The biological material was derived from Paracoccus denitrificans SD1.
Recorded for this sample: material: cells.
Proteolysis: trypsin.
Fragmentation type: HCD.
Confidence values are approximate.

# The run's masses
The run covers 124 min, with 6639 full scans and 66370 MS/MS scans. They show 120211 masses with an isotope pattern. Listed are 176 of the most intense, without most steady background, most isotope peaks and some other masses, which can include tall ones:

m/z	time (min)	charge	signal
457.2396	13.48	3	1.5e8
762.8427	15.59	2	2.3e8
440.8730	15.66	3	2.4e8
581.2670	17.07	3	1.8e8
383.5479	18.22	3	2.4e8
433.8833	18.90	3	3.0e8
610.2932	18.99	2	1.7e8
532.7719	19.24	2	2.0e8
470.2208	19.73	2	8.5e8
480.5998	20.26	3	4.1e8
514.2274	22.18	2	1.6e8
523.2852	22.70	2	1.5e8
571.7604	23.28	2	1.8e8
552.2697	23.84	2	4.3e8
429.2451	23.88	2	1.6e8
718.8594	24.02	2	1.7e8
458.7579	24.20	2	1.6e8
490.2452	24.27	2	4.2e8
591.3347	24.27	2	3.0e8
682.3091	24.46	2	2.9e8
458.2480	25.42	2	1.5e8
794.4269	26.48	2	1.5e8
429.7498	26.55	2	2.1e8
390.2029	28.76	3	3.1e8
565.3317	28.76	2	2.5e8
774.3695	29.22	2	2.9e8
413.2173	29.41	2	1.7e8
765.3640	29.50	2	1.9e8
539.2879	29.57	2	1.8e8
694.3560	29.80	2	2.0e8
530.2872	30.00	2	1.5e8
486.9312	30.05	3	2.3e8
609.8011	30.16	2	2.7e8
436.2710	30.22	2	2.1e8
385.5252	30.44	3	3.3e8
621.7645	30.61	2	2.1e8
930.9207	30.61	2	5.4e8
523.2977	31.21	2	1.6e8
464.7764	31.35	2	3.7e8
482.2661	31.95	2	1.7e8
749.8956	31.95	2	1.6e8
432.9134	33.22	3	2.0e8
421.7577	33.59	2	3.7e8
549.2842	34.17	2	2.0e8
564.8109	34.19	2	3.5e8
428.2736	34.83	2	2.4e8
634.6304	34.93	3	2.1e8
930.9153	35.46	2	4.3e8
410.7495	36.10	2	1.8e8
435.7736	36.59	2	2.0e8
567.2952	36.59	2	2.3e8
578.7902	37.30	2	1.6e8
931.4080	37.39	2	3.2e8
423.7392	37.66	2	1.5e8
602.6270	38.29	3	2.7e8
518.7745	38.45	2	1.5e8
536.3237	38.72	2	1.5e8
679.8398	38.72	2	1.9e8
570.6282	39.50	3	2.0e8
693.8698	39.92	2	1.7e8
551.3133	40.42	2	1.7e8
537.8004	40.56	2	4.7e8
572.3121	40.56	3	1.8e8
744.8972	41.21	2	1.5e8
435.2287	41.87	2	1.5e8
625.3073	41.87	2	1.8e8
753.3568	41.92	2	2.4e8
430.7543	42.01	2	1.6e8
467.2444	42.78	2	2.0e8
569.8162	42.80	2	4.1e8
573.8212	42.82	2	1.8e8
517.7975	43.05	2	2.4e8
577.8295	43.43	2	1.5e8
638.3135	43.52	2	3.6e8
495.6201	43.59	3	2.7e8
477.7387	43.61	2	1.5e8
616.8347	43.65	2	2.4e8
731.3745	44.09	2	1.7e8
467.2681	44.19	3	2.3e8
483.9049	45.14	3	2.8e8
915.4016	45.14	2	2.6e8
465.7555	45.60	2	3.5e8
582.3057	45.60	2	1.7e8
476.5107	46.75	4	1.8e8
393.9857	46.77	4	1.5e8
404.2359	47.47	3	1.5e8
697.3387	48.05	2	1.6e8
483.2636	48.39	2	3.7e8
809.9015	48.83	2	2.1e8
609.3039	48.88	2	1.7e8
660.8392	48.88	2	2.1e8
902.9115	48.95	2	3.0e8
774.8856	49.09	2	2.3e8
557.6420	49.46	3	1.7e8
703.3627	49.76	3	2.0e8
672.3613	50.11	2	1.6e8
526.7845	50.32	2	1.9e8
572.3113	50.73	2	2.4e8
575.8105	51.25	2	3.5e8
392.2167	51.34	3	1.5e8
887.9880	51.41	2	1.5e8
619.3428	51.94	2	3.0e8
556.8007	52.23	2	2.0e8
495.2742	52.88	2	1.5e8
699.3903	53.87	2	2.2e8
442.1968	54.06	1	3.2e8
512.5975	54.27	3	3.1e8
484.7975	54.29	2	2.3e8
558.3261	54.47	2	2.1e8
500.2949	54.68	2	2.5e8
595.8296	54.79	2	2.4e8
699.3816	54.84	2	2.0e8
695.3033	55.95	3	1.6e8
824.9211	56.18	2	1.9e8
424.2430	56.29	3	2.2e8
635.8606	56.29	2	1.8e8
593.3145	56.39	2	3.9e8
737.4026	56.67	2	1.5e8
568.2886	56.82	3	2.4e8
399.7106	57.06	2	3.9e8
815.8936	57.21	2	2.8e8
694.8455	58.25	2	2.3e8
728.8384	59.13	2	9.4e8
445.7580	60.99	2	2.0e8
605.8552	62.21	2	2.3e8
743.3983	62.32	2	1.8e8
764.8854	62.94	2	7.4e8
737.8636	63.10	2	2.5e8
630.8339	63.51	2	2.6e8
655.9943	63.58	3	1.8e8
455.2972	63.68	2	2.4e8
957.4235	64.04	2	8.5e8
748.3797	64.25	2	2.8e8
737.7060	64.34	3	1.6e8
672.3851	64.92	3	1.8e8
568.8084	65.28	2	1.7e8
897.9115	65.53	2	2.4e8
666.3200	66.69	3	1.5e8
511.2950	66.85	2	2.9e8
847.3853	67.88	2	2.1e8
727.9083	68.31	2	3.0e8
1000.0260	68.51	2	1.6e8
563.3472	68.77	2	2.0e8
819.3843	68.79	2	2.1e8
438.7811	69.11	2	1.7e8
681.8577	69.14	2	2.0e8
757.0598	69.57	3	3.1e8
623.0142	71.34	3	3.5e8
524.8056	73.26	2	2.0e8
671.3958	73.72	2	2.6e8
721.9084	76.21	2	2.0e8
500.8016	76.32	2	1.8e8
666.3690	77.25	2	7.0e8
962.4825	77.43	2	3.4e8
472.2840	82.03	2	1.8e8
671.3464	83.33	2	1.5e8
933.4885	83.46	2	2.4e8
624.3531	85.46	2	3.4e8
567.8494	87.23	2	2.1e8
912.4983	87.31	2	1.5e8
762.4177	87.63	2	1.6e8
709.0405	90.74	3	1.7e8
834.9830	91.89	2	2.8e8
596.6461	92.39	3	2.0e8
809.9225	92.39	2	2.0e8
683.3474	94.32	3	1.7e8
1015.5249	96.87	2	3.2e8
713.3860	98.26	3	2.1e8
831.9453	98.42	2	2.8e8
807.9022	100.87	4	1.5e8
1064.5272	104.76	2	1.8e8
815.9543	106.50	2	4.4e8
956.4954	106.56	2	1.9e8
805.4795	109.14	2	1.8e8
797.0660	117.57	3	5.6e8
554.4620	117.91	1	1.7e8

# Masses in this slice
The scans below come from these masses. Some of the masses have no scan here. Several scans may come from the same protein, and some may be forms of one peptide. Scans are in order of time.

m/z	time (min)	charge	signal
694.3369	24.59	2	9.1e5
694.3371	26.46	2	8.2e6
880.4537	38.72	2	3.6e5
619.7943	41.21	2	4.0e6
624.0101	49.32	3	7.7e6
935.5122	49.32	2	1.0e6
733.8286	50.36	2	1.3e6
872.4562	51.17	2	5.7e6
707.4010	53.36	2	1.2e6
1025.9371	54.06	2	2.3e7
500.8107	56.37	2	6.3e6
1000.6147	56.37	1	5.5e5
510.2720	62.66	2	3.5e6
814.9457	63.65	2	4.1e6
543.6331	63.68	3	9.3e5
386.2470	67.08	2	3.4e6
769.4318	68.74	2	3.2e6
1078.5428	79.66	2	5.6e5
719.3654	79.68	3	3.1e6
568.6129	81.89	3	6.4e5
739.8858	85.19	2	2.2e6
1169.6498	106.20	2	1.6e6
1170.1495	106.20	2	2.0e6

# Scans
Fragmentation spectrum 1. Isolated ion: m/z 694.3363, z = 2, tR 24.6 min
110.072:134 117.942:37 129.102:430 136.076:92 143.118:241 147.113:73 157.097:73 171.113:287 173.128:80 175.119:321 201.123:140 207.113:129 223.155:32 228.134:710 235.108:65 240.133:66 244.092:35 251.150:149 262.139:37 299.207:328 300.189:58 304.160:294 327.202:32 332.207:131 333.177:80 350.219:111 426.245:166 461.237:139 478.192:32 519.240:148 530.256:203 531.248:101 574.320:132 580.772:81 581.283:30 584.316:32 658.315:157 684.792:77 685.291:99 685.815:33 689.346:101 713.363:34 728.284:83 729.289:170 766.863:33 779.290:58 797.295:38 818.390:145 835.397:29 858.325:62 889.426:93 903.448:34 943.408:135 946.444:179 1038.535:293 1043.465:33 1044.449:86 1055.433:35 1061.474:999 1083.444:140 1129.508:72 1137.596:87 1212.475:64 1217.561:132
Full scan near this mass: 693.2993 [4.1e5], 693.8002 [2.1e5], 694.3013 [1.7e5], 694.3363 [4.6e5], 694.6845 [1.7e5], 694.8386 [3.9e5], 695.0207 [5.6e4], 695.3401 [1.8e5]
ID: VAGVDGAEDIQADK (firm, 99%)
From: Dihydrolipoyl dehydrogenase (Pden_4760, A1BBC7)
Peak identities: 129.102: y1-H2O, 143.118: a2, 147.113: y1, 157.097: int. GV, 171.113: b2, 228.134: b3, 244.092: int. DGA, 262.139: y2, 299.207: a4, 327.202: b4, 333.177: y3, 461.237: y4, 574.320: y5, 580.772: y11++, 689.346: y6, 818.390: y7, 889.426: y8, 946.444: y9, 1043.465: y10-H2O, 1044.449: y10-NH3, 1061.474: y10, 1217.561: y12
Probably co-isolated: GSISVDDEGTPPGR (2+), giving 175.119: y1, 426.245: y4, 584.316: y6, 713.363: y7, 943.408: y9, 1129.508: y11

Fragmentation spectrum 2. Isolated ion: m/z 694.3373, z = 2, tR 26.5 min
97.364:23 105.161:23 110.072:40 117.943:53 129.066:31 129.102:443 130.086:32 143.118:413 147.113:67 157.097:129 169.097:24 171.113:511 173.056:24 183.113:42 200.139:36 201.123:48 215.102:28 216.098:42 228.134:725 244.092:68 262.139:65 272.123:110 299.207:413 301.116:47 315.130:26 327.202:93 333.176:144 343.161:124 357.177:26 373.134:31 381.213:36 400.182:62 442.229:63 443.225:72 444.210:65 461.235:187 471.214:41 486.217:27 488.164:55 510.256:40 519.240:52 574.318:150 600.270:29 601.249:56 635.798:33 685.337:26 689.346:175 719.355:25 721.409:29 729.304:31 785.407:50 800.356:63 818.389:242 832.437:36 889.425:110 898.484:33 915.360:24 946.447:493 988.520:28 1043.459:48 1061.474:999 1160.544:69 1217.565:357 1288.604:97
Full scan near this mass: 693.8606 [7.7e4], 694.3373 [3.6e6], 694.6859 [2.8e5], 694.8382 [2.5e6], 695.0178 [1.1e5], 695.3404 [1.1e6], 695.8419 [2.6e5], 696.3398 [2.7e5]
The same precursor as scan 1, but 2 min later. The peaks in common include scan 1's y4, y5, y6, y7, y8, y9, y10 and y12.
ID: VAGVDGAEDIQADK (firm, 99%)
From: Dihydrolipoyl dehydrogenase (Pden_4760, A1BBC7)
Peak identities: 129.066: int. AG, 129.102: y1-H2O, 130.086: y1-NH3, 143.118: a2, 147.113: y1, 157.097: int. GV, 171.113: b2, 173.056: int. DG, 200.139: a3, 215.102: int. VD, 228.134: b3, 244.092: int. DGA, 262.139: y2, 272.123: int. GVD, 299.207: a4, 315.130: int. QAD, 327.202: b4, 333.176: y3, 343.161: int. AGVD, 357.177: int. DIQ, 373.134: int. DGAE, 442.229: b5, 443.225: y4-H2O, 444.210: y4-NH3, 461.235: y4, 486.217: int. EDIQ, 574.318: y5, 635.798: y13-H2O++, 685.337: precursor-H2O++, 689.346: y6, 818.389: y7, 889.425: y8, 946.447: y9, 1043.459: y10-H2O, 1061.474: y10, 1160.544: y11, 1217.565: y12, 1288.604: y13

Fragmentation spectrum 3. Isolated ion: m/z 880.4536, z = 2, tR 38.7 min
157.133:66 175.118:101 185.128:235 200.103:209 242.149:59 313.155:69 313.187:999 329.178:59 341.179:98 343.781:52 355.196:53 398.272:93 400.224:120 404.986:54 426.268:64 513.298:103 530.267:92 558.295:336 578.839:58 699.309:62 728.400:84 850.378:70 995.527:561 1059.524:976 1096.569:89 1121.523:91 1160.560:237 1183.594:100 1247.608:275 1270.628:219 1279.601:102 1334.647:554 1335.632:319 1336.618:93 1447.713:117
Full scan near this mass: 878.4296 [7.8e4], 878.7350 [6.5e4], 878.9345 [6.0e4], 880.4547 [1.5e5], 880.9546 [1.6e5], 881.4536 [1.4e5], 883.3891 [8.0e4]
ID: LAQLSSTPSM[Oxidation]GISAGPAR (firm, 99%)
From: Dihydrolipoyl dehydrogenase (Pden_4760, A1BBC7)
Peak identities: 157.133: a2, 175.118: y1, 185.128: b2, 200.103: int. AQ, 242.149: int. QL, 313.187: b3, 329.178: int. QLS, 398.272: a4, 400.224: y4, 426.268: b4, 513.298: b5, 530.267: y11++, 558.295: y6, 728.400: y8, 995.527: y11-CH4SO, 1059.524: y11, 1096.569: y12-CH4SO, 1160.560: y12, 1247.608: y13, 1270.628: y14-CH4SO, 1334.647: y14, 1447.713: y15

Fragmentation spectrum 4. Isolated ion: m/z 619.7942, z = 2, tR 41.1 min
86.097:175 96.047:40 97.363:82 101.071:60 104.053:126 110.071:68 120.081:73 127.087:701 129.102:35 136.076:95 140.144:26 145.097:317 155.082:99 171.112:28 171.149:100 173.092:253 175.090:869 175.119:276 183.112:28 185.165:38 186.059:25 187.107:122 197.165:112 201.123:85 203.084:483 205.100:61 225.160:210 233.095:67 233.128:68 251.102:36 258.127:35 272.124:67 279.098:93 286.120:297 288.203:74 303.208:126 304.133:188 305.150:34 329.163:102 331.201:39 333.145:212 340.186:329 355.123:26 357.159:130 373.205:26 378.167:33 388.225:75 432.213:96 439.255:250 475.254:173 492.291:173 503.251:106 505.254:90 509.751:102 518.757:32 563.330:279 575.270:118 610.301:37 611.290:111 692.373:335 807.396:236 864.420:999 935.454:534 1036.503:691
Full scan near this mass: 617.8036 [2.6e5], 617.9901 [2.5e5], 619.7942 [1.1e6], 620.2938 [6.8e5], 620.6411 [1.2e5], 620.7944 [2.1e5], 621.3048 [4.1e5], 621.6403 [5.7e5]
ID: AMTAGDEAGFIR (firm, 99%)
From: Dihydrolipoyl dehydrogenase (Pden_4760, A1BBC7)
Peak identities: 86.097: L/I immonium, 104.053: M immonium, 120.081: F immonium, 145.097: int. TA-CO, 155.082: int. TA-H2O, 173.092: int. TA, 175.090: a2, 175.119: y1, 203.084: b2, 205.100: int. MT-CO, 233.095: int. MT, 286.120: b3-H2O, 288.203: y2, 304.133: b3, 357.159: b4-H2O, 492.291: y4, 509.751: y10-H2O++, 518.757: y10++, 563.330: y5, 575.270: y11-H2O++, 692.373: y6, 807.396: y7, 864.420: y8, 935.454: y9, 1036.503: y10

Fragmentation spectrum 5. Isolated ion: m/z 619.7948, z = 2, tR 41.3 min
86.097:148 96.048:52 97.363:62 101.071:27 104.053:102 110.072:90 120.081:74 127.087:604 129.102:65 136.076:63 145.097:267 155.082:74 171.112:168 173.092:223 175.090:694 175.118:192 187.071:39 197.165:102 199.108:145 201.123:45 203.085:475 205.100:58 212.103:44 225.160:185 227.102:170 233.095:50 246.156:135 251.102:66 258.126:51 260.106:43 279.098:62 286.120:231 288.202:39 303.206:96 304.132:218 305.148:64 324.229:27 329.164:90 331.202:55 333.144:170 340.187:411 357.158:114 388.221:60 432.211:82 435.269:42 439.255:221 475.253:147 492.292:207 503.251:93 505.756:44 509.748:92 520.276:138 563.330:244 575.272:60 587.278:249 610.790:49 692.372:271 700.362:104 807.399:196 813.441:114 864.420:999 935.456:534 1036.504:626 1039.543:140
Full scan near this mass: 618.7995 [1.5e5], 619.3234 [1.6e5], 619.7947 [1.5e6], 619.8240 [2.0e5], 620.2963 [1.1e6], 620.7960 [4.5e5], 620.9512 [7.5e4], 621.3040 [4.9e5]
Same precursor as scan 4 and at about the same time. The peaks in common include that scan's y2, y4, y5, y6, y7, y8, y9 and y10.
ID: AMTAGDEAGFIR (firm, 99%)
From: Dihydrolipoyl dehydrogenase (Pden_4760, A1BBC7)
Peak identities: 86.097: L/I immonium, 104.053: M immonium, 120.081: F immonium, 145.097: int. TA-CO, 155.082: int. TA-H2O, 173.092: int. TA, 175.090: a2, 175.118: y1, 203.085: b2, 205.100: int. MT-CO, 233.095: int. MT, 286.120: b3-H2O, 288.202: y2, 304.132: b3, 357.158: b4-H2O, 435.269: y3, 492.292: y4, 509.748: y10-H2O++, 563.330: y5, 575.272: y11-H2O++, 610.790: precursor-H2O++, 692.372: y6, 807.399: y7, 864.420: y8, 935.456: y9, 1036.504: y10

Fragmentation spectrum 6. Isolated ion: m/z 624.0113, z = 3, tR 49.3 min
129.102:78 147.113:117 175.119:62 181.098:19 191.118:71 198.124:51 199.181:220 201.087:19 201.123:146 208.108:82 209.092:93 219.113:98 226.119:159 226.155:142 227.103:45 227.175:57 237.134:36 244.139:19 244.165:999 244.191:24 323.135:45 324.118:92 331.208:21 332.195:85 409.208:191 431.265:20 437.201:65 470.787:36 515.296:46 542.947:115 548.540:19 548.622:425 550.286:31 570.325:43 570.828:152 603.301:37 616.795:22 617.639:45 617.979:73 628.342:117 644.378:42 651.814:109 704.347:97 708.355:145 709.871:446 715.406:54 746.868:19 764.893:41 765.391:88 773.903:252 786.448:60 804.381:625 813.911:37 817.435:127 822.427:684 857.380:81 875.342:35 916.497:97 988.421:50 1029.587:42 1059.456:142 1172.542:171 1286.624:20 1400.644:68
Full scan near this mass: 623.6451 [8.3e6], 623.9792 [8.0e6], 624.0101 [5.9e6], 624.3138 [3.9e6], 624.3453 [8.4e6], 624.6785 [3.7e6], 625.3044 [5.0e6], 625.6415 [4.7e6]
ID: ILPQYDAELTRPVAQR (firm, 99%)
From: Dihydrolipoyl dehydrogenase (Pden_4760, A1BBC7)
Peak identities: 175.119: y1, 199.181: a2, 227.175: b2, 470.787: y8++, 548.622: y14+++, 570.828: y10++, 628.342: y11++, 709.871: y12++, 764.893: y13-H2O++, 765.391: y13-NH3++, 773.903: y13++, 813.911: y14-NH3++, 822.427: y14++
Probably co-isolated: HVYAVGDDPEAAELAGVR (3+), giving 237.134: b2, 331.208: y3, 715.406: y7, 786.448: y8, 857.380: b8

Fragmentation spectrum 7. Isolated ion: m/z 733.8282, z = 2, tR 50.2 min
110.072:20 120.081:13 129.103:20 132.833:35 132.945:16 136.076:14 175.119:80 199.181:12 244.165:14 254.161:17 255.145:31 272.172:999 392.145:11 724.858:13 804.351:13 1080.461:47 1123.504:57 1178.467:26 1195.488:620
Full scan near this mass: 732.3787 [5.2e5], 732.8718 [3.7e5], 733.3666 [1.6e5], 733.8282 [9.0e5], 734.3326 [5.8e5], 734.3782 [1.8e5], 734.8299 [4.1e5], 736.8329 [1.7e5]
ID: none found

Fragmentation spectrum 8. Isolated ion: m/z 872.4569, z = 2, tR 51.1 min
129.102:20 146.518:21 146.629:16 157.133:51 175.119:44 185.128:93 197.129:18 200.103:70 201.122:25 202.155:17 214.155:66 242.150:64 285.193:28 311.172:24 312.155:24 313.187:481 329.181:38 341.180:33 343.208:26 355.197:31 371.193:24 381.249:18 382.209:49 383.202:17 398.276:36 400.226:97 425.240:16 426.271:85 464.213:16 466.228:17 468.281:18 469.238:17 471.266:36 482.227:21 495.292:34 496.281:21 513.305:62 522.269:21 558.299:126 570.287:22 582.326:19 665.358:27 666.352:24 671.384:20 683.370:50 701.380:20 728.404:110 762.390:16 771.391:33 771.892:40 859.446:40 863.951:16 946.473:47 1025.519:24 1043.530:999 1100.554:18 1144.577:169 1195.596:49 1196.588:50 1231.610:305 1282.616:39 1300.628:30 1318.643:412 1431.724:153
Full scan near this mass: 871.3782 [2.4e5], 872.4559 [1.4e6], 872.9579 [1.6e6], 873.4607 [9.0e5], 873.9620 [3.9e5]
Compared with scan 3, the neutral mass is about 15.99 Da lighter. Shared peaks include scan 3's b2, b3, b4, b5, y1, y4, y6 and y8. Shifted by that mass, divided by the ion's charge: scan 3's y11 to 1043.530, y11++ to 522.269, y12 to 1144.577, y13 to 1231.610, y14 to 1318.643.
ID: LAQLSSTPSMGISAGPAR (firm, 99%)
From: Dihydrolipoyl dehydrogenase (Pden_4760, A1BBC7)
Peak identities: 157.133: a2, 175.119: y1, 185.128: b2, 200.103: int. AQ, 201.122: int. LS, 214.155: int. QL-CO, 242.150: int. QL, 285.193: a3, 311.172: int. QLS-H2O, 313.187: b3, 329.181: int. QLS, 343.208: y3, 383.202: y4-NH3, 398.276: a4, 400.226: y4, 426.271: b4, 471.266: y5, 495.292: b5-H2O, 496.281: b5-NH3, 513.305: b5, 522.269: y11++, 558.299: y6, 582.326: b6-H2O, 671.384: y7, 683.370: b7-H2O, 701.380: b7, 728.404: y8, 771.391: y16-H2O++, 771.892: y16-H2O++ M+1, 859.446: y9, 946.473: y10, 1025.519: y11-H2O, 1043.530: y11, 1144.577: y12, 1231.610: y13, 1300.628: y14-H2O, 1318.643: y14, 1431.724: y15

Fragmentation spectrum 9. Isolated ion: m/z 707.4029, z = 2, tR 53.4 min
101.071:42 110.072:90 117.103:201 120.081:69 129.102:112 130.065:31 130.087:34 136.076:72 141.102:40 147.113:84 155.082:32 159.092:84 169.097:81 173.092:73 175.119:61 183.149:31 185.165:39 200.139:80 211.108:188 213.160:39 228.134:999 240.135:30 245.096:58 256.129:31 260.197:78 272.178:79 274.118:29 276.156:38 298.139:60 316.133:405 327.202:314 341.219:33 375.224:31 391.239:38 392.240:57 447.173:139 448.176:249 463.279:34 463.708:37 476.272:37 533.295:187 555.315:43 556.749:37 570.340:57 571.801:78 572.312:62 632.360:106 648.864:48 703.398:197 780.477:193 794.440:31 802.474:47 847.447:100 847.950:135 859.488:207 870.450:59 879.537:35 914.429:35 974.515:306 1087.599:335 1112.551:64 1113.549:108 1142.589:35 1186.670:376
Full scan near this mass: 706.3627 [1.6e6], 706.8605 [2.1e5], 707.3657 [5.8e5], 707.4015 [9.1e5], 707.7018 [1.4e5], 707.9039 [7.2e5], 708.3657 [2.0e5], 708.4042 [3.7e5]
ID: VQVLDGVAVGTVEK (firm, 99%)
From: Ferritin, Dps family protein (Pden_1767, A1B2X0)
Peak identities: 101.071: Q immonium, 129.102: y1-H2O, 130.087: y1-NH3, 147.113: y1, 185.165: int. VL-CO, 200.139: a2, 211.108: b2-NH3, 213.160: int. VL, 228.134: b2, 276.156: y2, 327.202: b3, 341.219: int. QVL, 375.224: y3, 476.272: y4, 533.295: y5, 555.315: b5, 632.360: y6, 648.864: y13-H2O++, 703.398: y7, 802.474: y8, 859.488: y9, 974.515: y10, 1087.599: y11, 1186.670: y12

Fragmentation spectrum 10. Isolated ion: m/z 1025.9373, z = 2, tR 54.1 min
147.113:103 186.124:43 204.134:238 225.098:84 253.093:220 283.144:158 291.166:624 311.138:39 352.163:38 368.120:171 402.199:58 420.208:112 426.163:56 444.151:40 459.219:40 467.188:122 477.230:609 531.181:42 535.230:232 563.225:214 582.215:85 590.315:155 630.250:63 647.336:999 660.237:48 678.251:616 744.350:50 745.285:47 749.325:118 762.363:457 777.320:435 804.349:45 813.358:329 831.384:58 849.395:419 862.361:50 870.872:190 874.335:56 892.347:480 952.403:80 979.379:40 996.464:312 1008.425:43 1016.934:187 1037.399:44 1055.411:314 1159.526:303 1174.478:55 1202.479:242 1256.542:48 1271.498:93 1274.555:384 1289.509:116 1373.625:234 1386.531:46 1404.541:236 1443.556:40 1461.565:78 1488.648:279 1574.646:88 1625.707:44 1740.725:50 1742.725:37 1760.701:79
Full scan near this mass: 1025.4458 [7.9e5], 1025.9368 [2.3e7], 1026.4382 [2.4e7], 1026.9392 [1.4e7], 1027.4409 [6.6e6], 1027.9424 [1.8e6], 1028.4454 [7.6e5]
ID: unidentified

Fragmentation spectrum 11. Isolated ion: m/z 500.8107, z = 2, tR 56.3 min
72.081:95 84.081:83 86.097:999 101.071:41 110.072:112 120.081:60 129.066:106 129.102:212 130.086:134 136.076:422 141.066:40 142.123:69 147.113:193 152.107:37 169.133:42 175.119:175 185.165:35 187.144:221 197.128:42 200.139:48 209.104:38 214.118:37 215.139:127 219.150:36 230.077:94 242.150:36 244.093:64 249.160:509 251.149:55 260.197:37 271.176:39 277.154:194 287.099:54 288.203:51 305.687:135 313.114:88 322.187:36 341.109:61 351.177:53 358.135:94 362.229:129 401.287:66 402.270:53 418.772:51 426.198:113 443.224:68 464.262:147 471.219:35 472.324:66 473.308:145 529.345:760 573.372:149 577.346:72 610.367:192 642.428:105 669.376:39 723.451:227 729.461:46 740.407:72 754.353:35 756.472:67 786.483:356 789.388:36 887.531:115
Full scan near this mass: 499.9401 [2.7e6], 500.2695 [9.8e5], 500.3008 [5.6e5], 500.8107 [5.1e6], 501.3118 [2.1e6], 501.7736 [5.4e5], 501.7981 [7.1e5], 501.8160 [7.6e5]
ID: LTGGVATLLR (firm, 98%)
From: Dihydrolipoyl dehydrogenase (Pden_4760, A1BBC7)
Peak identities: 72.081: V immonium, 86.097: L/I immonium, 175.119: y1, 187.144: a2, 197.128: b2-H2O, 214.118: int. GGV, 215.139: b2, 271.176: y2-NH3, 288.203: y2, 401.287: y3, 573.372: y5, 729.461: y7, 786.483: y8, 887.531: y9

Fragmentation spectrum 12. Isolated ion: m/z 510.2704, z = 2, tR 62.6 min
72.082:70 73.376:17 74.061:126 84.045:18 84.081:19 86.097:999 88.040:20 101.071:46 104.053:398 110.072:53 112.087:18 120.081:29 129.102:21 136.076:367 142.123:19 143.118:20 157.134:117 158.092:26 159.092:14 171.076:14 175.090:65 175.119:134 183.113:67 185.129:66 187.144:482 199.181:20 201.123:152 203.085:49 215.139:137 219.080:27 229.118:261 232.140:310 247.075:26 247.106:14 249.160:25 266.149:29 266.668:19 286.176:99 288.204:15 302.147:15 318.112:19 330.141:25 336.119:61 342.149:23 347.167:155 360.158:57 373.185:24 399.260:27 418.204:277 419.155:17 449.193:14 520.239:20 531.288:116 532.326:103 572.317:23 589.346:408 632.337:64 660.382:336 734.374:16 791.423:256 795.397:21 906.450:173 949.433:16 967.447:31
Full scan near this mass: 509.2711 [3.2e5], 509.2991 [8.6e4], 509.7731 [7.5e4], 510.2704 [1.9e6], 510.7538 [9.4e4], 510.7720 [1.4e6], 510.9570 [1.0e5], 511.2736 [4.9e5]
ID: LDMAGPFIR (firm, 99%)
From: Dihydrolipoyl dehydrogenase (Pden_4760, A1BBC7)
Peak identities: 86.097: L/I immonium, 88.040: D immonium, 104.053: M immonium, 112.087: R-NH3 immonium, 120.081: F immonium, 158.092: y1-NH3, 175.090: int. MA-CO, 175.119: y1, 201.123: a2, 203.085: int. MA, 219.080: int. DM-CO, 229.118: b2, 247.075: int. DM, 266.668: y4++, 288.204: y2, 302.147: int. GPF, 318.112: int. DMA, 342.149: b3-H2O, 360.158: b3, 373.185: int. AGPF, 532.326: y4, 572.317: y5-NH3, 589.346: y5, 660.382: y6, 791.423: y7, 906.450: y8
Probably co-isolated: TIALYGDYTLADGR (3+), giving 215.139: b2, 232.140: y2, 286.176: b3, 347.167: y3, 399.260: b4, 418.204: y4, 531.288: y5, 632.337: y6, 734.374: b7, 795.397: y7, 967.447: y9

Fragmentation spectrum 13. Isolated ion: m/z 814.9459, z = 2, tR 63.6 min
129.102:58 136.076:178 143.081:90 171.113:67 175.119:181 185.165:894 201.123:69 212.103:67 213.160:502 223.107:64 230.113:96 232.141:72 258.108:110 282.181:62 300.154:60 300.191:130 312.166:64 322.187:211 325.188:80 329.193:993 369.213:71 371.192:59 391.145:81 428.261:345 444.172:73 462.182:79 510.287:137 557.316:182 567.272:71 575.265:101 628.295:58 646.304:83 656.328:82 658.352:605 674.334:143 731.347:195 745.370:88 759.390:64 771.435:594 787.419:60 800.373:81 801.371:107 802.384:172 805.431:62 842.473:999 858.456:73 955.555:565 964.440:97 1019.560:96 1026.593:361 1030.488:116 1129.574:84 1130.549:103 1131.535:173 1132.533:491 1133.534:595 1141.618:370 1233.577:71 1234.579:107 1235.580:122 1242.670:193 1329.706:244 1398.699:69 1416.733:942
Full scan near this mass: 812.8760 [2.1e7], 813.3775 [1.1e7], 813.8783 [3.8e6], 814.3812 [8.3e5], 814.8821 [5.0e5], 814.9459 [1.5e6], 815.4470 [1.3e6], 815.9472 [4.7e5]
ID: VISSTDALALTEVPGR (firm, 99%)
From: Dihydrolipoyl dehydrogenase (Pden_4760, A1BBC7)
Peak identities: 175.119: y1, 185.165: a2, 201.123: int. IS, 213.160: b2, 232.141: y2, 282.181: b3-H2O, 300.154: int. DAL, 300.191: b3, 312.166: y3-NH3, 329.193: y3, 369.213: b4-H2O, 371.192: int. DALA, 391.145: int. SSTD, 428.261: y4, 656.328: b7-H2O, 658.352: y6, 674.334: b7, 771.435: y7, 787.419: b8, 842.473: y8, 858.456: b9, 955.555: y9, 1026.593: y10, 1141.618: y11, 1242.670: y12, 1329.706: y13, 1416.733: y14

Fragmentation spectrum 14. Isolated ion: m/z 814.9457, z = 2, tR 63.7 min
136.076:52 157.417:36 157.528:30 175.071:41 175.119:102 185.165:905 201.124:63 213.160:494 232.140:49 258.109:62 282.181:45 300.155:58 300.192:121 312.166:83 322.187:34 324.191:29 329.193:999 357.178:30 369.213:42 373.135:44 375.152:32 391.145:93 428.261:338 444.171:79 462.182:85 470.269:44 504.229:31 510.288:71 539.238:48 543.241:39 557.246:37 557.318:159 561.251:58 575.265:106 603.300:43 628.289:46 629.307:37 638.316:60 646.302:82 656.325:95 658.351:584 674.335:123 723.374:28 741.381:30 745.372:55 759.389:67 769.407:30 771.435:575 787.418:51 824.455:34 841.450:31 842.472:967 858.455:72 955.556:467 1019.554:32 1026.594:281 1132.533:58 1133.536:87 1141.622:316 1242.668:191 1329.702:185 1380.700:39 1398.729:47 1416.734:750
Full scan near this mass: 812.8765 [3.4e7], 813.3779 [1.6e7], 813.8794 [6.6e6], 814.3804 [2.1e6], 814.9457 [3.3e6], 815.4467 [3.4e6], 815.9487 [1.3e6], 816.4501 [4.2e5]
Same precursor as scan 13 and at about the same time. Shared peaks include scan 13's y7, y8, y9, y10, y11, y12, y13 and y14.
ID: VISSTDALALTEVPGR (firm, 99%)
From: Dihydrolipoyl dehydrogenase (Pden_4760, A1BBC7)
Peak identities: 175.071: int. SS, 175.119: y1, 185.165: a2, 201.124: int. IS, 213.160: b2, 232.140: y2, 282.181: b3-H2O, 300.155: int. DAL, 300.192: b3, 312.166: y3-NH3, 329.193: y3, 369.213: b4-H2O, 375.152: int. STDA, 391.145: int. SSTD, 428.261: y4, 603.300: b6, 656.325: b7-H2O, 658.351: y6, 674.335: b7, 769.407: b8-H2O, 771.435: y7, 787.418: b8, 824.455: y8-H2O, 842.472: y8, 858.455: b9, 955.556: y9, 1026.594: y10, 1141.622: y11, 1242.668: y12, 1329.702: y13, 1398.729: y14-H2O, 1416.734: y14

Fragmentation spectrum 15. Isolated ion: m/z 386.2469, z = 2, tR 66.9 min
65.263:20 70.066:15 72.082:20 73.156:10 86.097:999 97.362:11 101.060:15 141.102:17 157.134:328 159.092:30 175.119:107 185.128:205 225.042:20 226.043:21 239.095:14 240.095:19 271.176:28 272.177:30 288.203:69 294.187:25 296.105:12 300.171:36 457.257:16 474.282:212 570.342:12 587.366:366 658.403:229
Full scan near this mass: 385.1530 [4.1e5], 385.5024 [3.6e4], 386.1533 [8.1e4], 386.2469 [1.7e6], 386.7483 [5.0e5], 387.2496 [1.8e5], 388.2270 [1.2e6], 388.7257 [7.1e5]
ID: IALGNRK (good, 85%)
From: DNA (cytosine-5-)-methyltransferase (Pden_3372, A1B7F1)
Peak identities: 86.097: L/I immonium, 157.134: a2, 185.128: b2, 294.187: y5++, 457.257: y4-NH3, 474.282: y4, 570.342: y5-NH3, 587.366: y5, 658.403: y6

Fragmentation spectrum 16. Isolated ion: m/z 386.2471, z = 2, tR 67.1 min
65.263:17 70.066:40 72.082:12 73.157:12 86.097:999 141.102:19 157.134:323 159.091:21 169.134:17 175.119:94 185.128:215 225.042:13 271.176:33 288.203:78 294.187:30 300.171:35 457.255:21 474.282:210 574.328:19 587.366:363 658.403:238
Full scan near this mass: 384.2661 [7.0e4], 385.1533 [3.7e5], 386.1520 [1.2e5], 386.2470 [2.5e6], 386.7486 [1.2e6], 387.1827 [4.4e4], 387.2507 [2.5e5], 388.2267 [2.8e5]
The same precursor as scan 15 and at about the same time. The peaks in common include that scan's b2, y4, y5, y5++ and y6.
ID: IALGNRK (fair, 80%)
From: DNA (cytosine-5-)-methyltransferase (Pden_3372, A1B7F1), if the peptide is right
Peak identities: 86.097: L/I immonium, 157.134: a2, 185.128: b2, 294.187: y5++, 457.255: y4-NH3, 474.282: y4, 587.366: y5, 658.403: y6

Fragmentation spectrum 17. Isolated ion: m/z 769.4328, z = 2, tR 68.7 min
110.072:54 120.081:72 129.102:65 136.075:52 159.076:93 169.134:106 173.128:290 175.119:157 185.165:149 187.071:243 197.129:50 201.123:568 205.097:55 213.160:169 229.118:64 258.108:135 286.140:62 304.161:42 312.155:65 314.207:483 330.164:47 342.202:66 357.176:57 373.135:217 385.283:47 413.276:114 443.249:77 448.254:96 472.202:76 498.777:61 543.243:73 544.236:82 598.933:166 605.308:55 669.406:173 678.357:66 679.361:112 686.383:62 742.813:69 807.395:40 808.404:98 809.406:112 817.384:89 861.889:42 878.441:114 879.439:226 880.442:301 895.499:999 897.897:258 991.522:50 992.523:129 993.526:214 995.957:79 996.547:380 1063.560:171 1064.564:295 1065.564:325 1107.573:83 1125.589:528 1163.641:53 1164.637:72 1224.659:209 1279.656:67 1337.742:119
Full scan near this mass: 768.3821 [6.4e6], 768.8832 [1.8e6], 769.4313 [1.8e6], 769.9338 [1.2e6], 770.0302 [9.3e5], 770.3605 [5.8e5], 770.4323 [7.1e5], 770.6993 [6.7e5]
ID: TVLVETPEGPVQIR (firm, 99%)
From: Dihydrolipoyl dehydrogenase (Pden_4760, A1BBC7)
Peak identities: 159.076: int. EG-CO, 169.134: int. PV-CO, 173.128: a2, 175.119: y1, 185.165: int. VL-CO, 187.071: int. EG, 197.129: int. PV, 201.123: b2, 213.160: int. VL, 229.118: int. VE, 312.155: int. VET-H2O, 314.207: b3, 330.164: int. VET, 342.202: int. LVE, 385.283: a4, 413.276: b4, 443.249: int. LVET, 448.254: y8++, 498.777: y9++, 669.406: y6, 895.499: y8, 996.547: y9, 1107.573: y10-H2O, 1125.589: y10, 1224.659: y11, 1337.742: y12

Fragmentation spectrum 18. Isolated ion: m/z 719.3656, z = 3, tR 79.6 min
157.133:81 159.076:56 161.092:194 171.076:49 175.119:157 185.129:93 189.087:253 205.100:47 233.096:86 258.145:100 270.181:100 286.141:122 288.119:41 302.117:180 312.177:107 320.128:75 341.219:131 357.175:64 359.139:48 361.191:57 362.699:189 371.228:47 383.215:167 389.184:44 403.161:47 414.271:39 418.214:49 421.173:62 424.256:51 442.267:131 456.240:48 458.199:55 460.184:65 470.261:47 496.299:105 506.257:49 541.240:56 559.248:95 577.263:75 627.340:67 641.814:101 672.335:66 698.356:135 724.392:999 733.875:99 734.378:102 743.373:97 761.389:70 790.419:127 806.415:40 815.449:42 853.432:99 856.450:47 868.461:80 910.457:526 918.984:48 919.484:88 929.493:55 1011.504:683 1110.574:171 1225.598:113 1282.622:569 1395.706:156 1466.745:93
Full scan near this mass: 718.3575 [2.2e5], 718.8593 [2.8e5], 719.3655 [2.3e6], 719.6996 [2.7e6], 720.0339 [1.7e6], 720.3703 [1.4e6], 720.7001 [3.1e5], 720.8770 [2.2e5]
ID: TSMTGVLAIGDVTGEPMLAHR (firm, 99%)
From: Dihydrolipoyl dehydrogenase (Pden_4760, A1BBC7)
Peak identities: 157.133: int. LA-CO, 159.076: int. TG, 161.092: a2, 171.076: b2-H2O, 175.119: y1, 185.129: int. LA, 189.087: b2, 205.100: int. MT-CO, 233.096: int. MT, 258.145: int. TGV, 270.181: int. GVL, 286.141: int. IGD, 288.119: int. TGE, 302.117: b3-H2O, 312.177: y2, 320.128: b3, 341.219: int. GVLA, 357.175: int. AIGD, 362.699: y6++, 371.228: int. TGVL, 383.215: y3, 389.184: int. MTGV, 403.161: b4-H2O, 418.214: y7-H2O++, 421.173: b4, 460.184: b5-H2O, 496.299: y4, 506.257: y9++, 577.263: b6, 627.340: y5, 641.814: y12++, 672.335: b7-H2O, 698.356: y13++, 724.392: y6, 733.875: y14++, 734.378: y14++ M+1, 743.373: b8-H2O, 761.389: b8, 790.419: y15++, 853.432: y7, 868.461: y17++, 910.457: y8, 918.984: y18++, 919.484: y18++ M+1, 1011.504: y9, 1110.574: y10, 1225.598: y11, 1282.622: y12, 1395.706: y13, 1466.745: y14

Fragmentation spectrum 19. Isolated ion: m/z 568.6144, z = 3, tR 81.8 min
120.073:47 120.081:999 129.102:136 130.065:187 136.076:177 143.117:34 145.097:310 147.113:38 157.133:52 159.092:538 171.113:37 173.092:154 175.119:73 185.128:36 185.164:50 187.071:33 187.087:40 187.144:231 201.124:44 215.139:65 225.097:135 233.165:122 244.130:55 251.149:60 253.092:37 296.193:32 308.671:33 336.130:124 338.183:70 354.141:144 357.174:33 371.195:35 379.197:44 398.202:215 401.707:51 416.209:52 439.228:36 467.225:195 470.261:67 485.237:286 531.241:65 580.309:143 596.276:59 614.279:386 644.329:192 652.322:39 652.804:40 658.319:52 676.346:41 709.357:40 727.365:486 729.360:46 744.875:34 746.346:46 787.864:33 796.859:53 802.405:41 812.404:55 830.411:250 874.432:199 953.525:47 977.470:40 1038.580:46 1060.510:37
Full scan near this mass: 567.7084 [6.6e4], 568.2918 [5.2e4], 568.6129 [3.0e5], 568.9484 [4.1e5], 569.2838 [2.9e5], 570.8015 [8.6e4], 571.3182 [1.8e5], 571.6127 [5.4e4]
ID: TADKDLWFLESHLE (firm, 99%)
From: Ferritin, Dps family protein (Pden_1767, A1B2X0)
Peak identities: 120.081: F immonium, 145.097: a2, 159.092: W immonium, 173.092: b2, 187.071: int. AD, 225.097: int. SH, 244.130: int. DK, 251.149: int. HL, 336.130: int. ESH-H2O, 338.183: int. SHL, 354.141: int. ESH, 398.202: y3, 416.209: b4, 467.225: y4-H2O, 485.237: y4, 531.241: b5, 596.276: y5-H2O, 614.279: y5, 644.329: b6, 709.357: y6-H2O, 727.365: y6, 802.405: a7, 812.404: b7-H2O, 830.411: b7, 874.432: y7, 977.470: b8, 1060.510: y8

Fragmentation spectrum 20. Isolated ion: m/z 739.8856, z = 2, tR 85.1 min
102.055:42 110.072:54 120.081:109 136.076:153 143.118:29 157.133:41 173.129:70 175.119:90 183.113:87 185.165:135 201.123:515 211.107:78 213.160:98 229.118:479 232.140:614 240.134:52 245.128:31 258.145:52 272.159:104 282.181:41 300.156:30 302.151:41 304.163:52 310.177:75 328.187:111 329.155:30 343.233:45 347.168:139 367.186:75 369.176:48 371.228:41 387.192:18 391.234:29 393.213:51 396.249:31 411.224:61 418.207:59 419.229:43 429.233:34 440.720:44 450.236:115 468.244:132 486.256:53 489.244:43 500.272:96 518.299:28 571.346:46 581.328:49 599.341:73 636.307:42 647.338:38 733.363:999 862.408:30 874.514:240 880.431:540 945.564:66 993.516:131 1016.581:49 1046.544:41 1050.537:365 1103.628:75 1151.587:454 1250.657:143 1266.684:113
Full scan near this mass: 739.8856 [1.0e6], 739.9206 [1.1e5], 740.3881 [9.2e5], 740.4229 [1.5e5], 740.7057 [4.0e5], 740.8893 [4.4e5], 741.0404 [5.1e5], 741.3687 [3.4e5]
ID: EVVTGLFPFAAN[Deamidated]GR (firm, 99%)
From: Dihydrolipoyl dehydrogenase (Pden_4760, A1BBC7)
Peak identities: 102.055: a1, 120.081: F immonium, 175.119: y1, 201.123: a2, 211.107: b2-H2O, 229.118: b2, 232.140: y2, 240.134: int. VTG-H2O, 245.128: int. FP, 258.145: int. VTG, 272.159: int. TGL, 310.177: b3-H2O, 328.187: b3, 329.155: y3-H2O, 347.168: y3, 367.186: y7++, 371.228: int. VTGL, 411.224: b4-H2O, 418.207: y4, 419.229: int. TGLF, 429.233: b4, 440.720: y8++, 468.244: b5-H2O, 486.256: b5, 489.244: y5, 571.346: a6, 581.328: b6-H2O, 599.341: b6, 636.307: y6, 733.363: y7, 880.431: y8, 993.516: y9, 1050.537: y10, 1151.587: y11, 1250.657: y12

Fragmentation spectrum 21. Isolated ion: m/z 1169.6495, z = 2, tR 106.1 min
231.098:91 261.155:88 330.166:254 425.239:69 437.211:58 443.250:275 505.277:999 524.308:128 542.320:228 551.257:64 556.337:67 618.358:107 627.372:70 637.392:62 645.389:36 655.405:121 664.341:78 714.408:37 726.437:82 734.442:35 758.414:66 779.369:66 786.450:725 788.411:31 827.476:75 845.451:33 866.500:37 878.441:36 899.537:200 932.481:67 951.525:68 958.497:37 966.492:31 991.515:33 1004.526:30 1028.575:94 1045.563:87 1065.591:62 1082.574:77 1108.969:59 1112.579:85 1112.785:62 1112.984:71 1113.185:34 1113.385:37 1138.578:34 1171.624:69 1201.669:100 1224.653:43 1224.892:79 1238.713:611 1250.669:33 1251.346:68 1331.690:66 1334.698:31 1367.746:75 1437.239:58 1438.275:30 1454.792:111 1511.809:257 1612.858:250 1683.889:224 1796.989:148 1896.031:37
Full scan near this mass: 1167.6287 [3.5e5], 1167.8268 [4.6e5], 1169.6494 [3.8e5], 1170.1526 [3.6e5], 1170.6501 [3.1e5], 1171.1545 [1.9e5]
ID: TEVLVLATGSEPIELPALPFGGK (firm, 99%)
From: Dihydrolipoyl dehydrogenase (Pden_4760, A1BBC7)
Peak identities: 231.098: b2, 261.155: y3, 330.166: b3, 425.239: b4-H2O, 443.250: b4, 505.277: y5, 524.308: b5-H2O, 542.320: b5, 618.358: y6, 637.392: b6-H2O, 655.405: b6, 726.437: b7, 786.450: y8, 827.476: b8, 866.500: b9-H2O, 899.537: y9, 1028.575: y10, 1082.574: b11-H2O, 1238.713: y12, 1367.746: y13, 1454.792: y14, 1511.809: y15, 1612.858: y16, 1683.889: y17, 1796.989: y18, 1896.031: y19

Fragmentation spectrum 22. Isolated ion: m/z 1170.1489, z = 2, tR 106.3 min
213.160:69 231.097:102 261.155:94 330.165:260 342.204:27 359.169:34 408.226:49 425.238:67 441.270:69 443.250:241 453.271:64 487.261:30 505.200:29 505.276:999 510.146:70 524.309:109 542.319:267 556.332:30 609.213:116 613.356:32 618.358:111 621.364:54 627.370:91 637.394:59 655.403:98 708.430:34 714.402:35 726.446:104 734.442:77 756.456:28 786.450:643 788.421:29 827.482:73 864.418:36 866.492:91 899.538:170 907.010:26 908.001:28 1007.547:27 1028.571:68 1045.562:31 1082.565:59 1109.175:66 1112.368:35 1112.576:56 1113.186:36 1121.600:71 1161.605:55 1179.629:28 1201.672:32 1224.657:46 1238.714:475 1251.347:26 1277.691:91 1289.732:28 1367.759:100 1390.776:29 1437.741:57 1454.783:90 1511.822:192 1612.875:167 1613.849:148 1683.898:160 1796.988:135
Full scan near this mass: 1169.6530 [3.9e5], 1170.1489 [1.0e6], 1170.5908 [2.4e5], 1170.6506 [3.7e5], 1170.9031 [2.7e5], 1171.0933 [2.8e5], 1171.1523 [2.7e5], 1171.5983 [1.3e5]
ID: TEVLVLATGSEPIELPALPFGGK isolated at M+1 (firm, 99%)
From: Dihydrolipoyl dehydrogenase (Pden_4760, A1BBC7)
Peak identities: 213.160: int. VL, 231.097: b2, 261.155: y3, 330.165: b3, 342.204: int. EVL, 359.169: int. PFGG, 408.226: y4, 425.238: b4-H2O, 441.270: int. EVLV, 443.250: b4, 453.271: int. PIEL, 505.276: y5, 524.309: b5-H2O, 542.319: b5, 618.358: y6, 621.364: int. PIELPA, 637.394: b6-H2O, 655.403: b6, 708.430: b7-H2O, 726.446: b7, 786.450: y8, 827.482: b8, 866.492: b9-H2O, 899.538: y9, 1028.571: y10, 1082.565: b11-H2O, 1179.629: b12-H2O, 1238.714: y12, 1367.759: y13, 1454.783: y14, 1511.822: y15, 1612.875: y16, 1683.898: y17, 1796.988: y18

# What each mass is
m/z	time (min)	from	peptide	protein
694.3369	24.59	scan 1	VAGVDGAEDIQADK	Dihydrolipoyl dehydrogenase (A1BBC7)
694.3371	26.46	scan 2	VAGVDGAEDIQADK	Dihydrolipoyl dehydrogenase (A1BBC7)
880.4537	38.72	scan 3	LAQLSSTPSM[Oxidation]GISAGPAR	Dihydrolipoyl dehydrogenase (A1BBC7)
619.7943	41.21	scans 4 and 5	AMTAGDEAGFIR	Dihydrolipoyl dehydrogenase (A1BBC7)
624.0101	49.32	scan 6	ILPQYDAELTRPVAQR	Dihydrolipoyl dehydrogenase (A1BBC7)
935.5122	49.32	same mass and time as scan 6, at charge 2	ILPQYDAELTRPVAQR	Dihydrolipoyl dehydrogenase (A1BBC7)
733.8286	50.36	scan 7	not assigned	-
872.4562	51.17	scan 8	LAQLSSTPSMGISAGPAR	Dihydrolipoyl dehydrogenase (A1BBC7)
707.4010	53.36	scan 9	VQVLDGVAVGTVEK	Ferritin, Dps family protein (A1B2X0)
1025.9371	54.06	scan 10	not assigned	-
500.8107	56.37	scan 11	LTGGVATLLR	Dihydrolipoyl dehydrogenase (A1BBC7)
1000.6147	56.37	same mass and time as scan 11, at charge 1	LTGGVATLLR	Dihydrolipoyl dehydrogenase (A1BBC7)
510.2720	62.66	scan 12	LDMAGPFIR	Dihydrolipoyl dehydrogenase (A1BBC7)
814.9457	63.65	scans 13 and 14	VISSTDALALTEVPGR	Dihydrolipoyl dehydrogenase (A1BBC7)
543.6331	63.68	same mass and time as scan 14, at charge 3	VISSTDALALTEVPGR	Dihydrolipoyl dehydrogenase (A1BBC7)
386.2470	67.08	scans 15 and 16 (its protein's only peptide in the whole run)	IALGNRK	DNA (cytosine-5-)-methyltransferase (A1B7F1) (rests on one peptide)
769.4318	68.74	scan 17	TVLVETPEGPVQIR	Dihydrolipoyl dehydrogenase (A1BBC7)
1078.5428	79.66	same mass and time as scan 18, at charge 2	TSMTGVLAIGDVTGEPMLAHR	Dihydrolipoyl dehydrogenase (A1BBC7)
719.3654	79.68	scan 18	TSMTGVLAIGDVTGEPMLAHR	Dihydrolipoyl dehydrogenase (A1BBC7)
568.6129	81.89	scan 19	TADKDLWFLESHLE	Ferritin, Dps family protein (A1B2X0)
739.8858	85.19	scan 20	EVVTGLFPFAAN[Deamidated]GR	Dihydrolipoyl dehydrogenase (A1BBC7)
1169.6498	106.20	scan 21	TEVLVLATGSEPIELPALPFGGK	Dihydrolipoyl dehydrogenase (A1BBC7)
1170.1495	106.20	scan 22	TEVLVLATGSEPIELPALPFGGK isolated at M+1	Dihydrolipoyl dehydrogenase (A1BBC7)

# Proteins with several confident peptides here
- Scans 1, 2, 3, 4, 5, 6, 8, 11, 12, 13, 14, 17, 18, 20, 21 and 22: 11 peptides of Dihydrolipoyl dehydrogenase (Pden_4760, A1BBC7). These scans cover residues 64-81, 98-107, 125-177, 210-225, 250-263, 284-292, 299-319 and 369-394 of its 462 residues.
- Scans 9 and 19: 2 peptides of Ferritin, Dps family protein (Pden_1767, A1B2X0). These scans cover residues 71-84 and 144-157 of its 157 residues.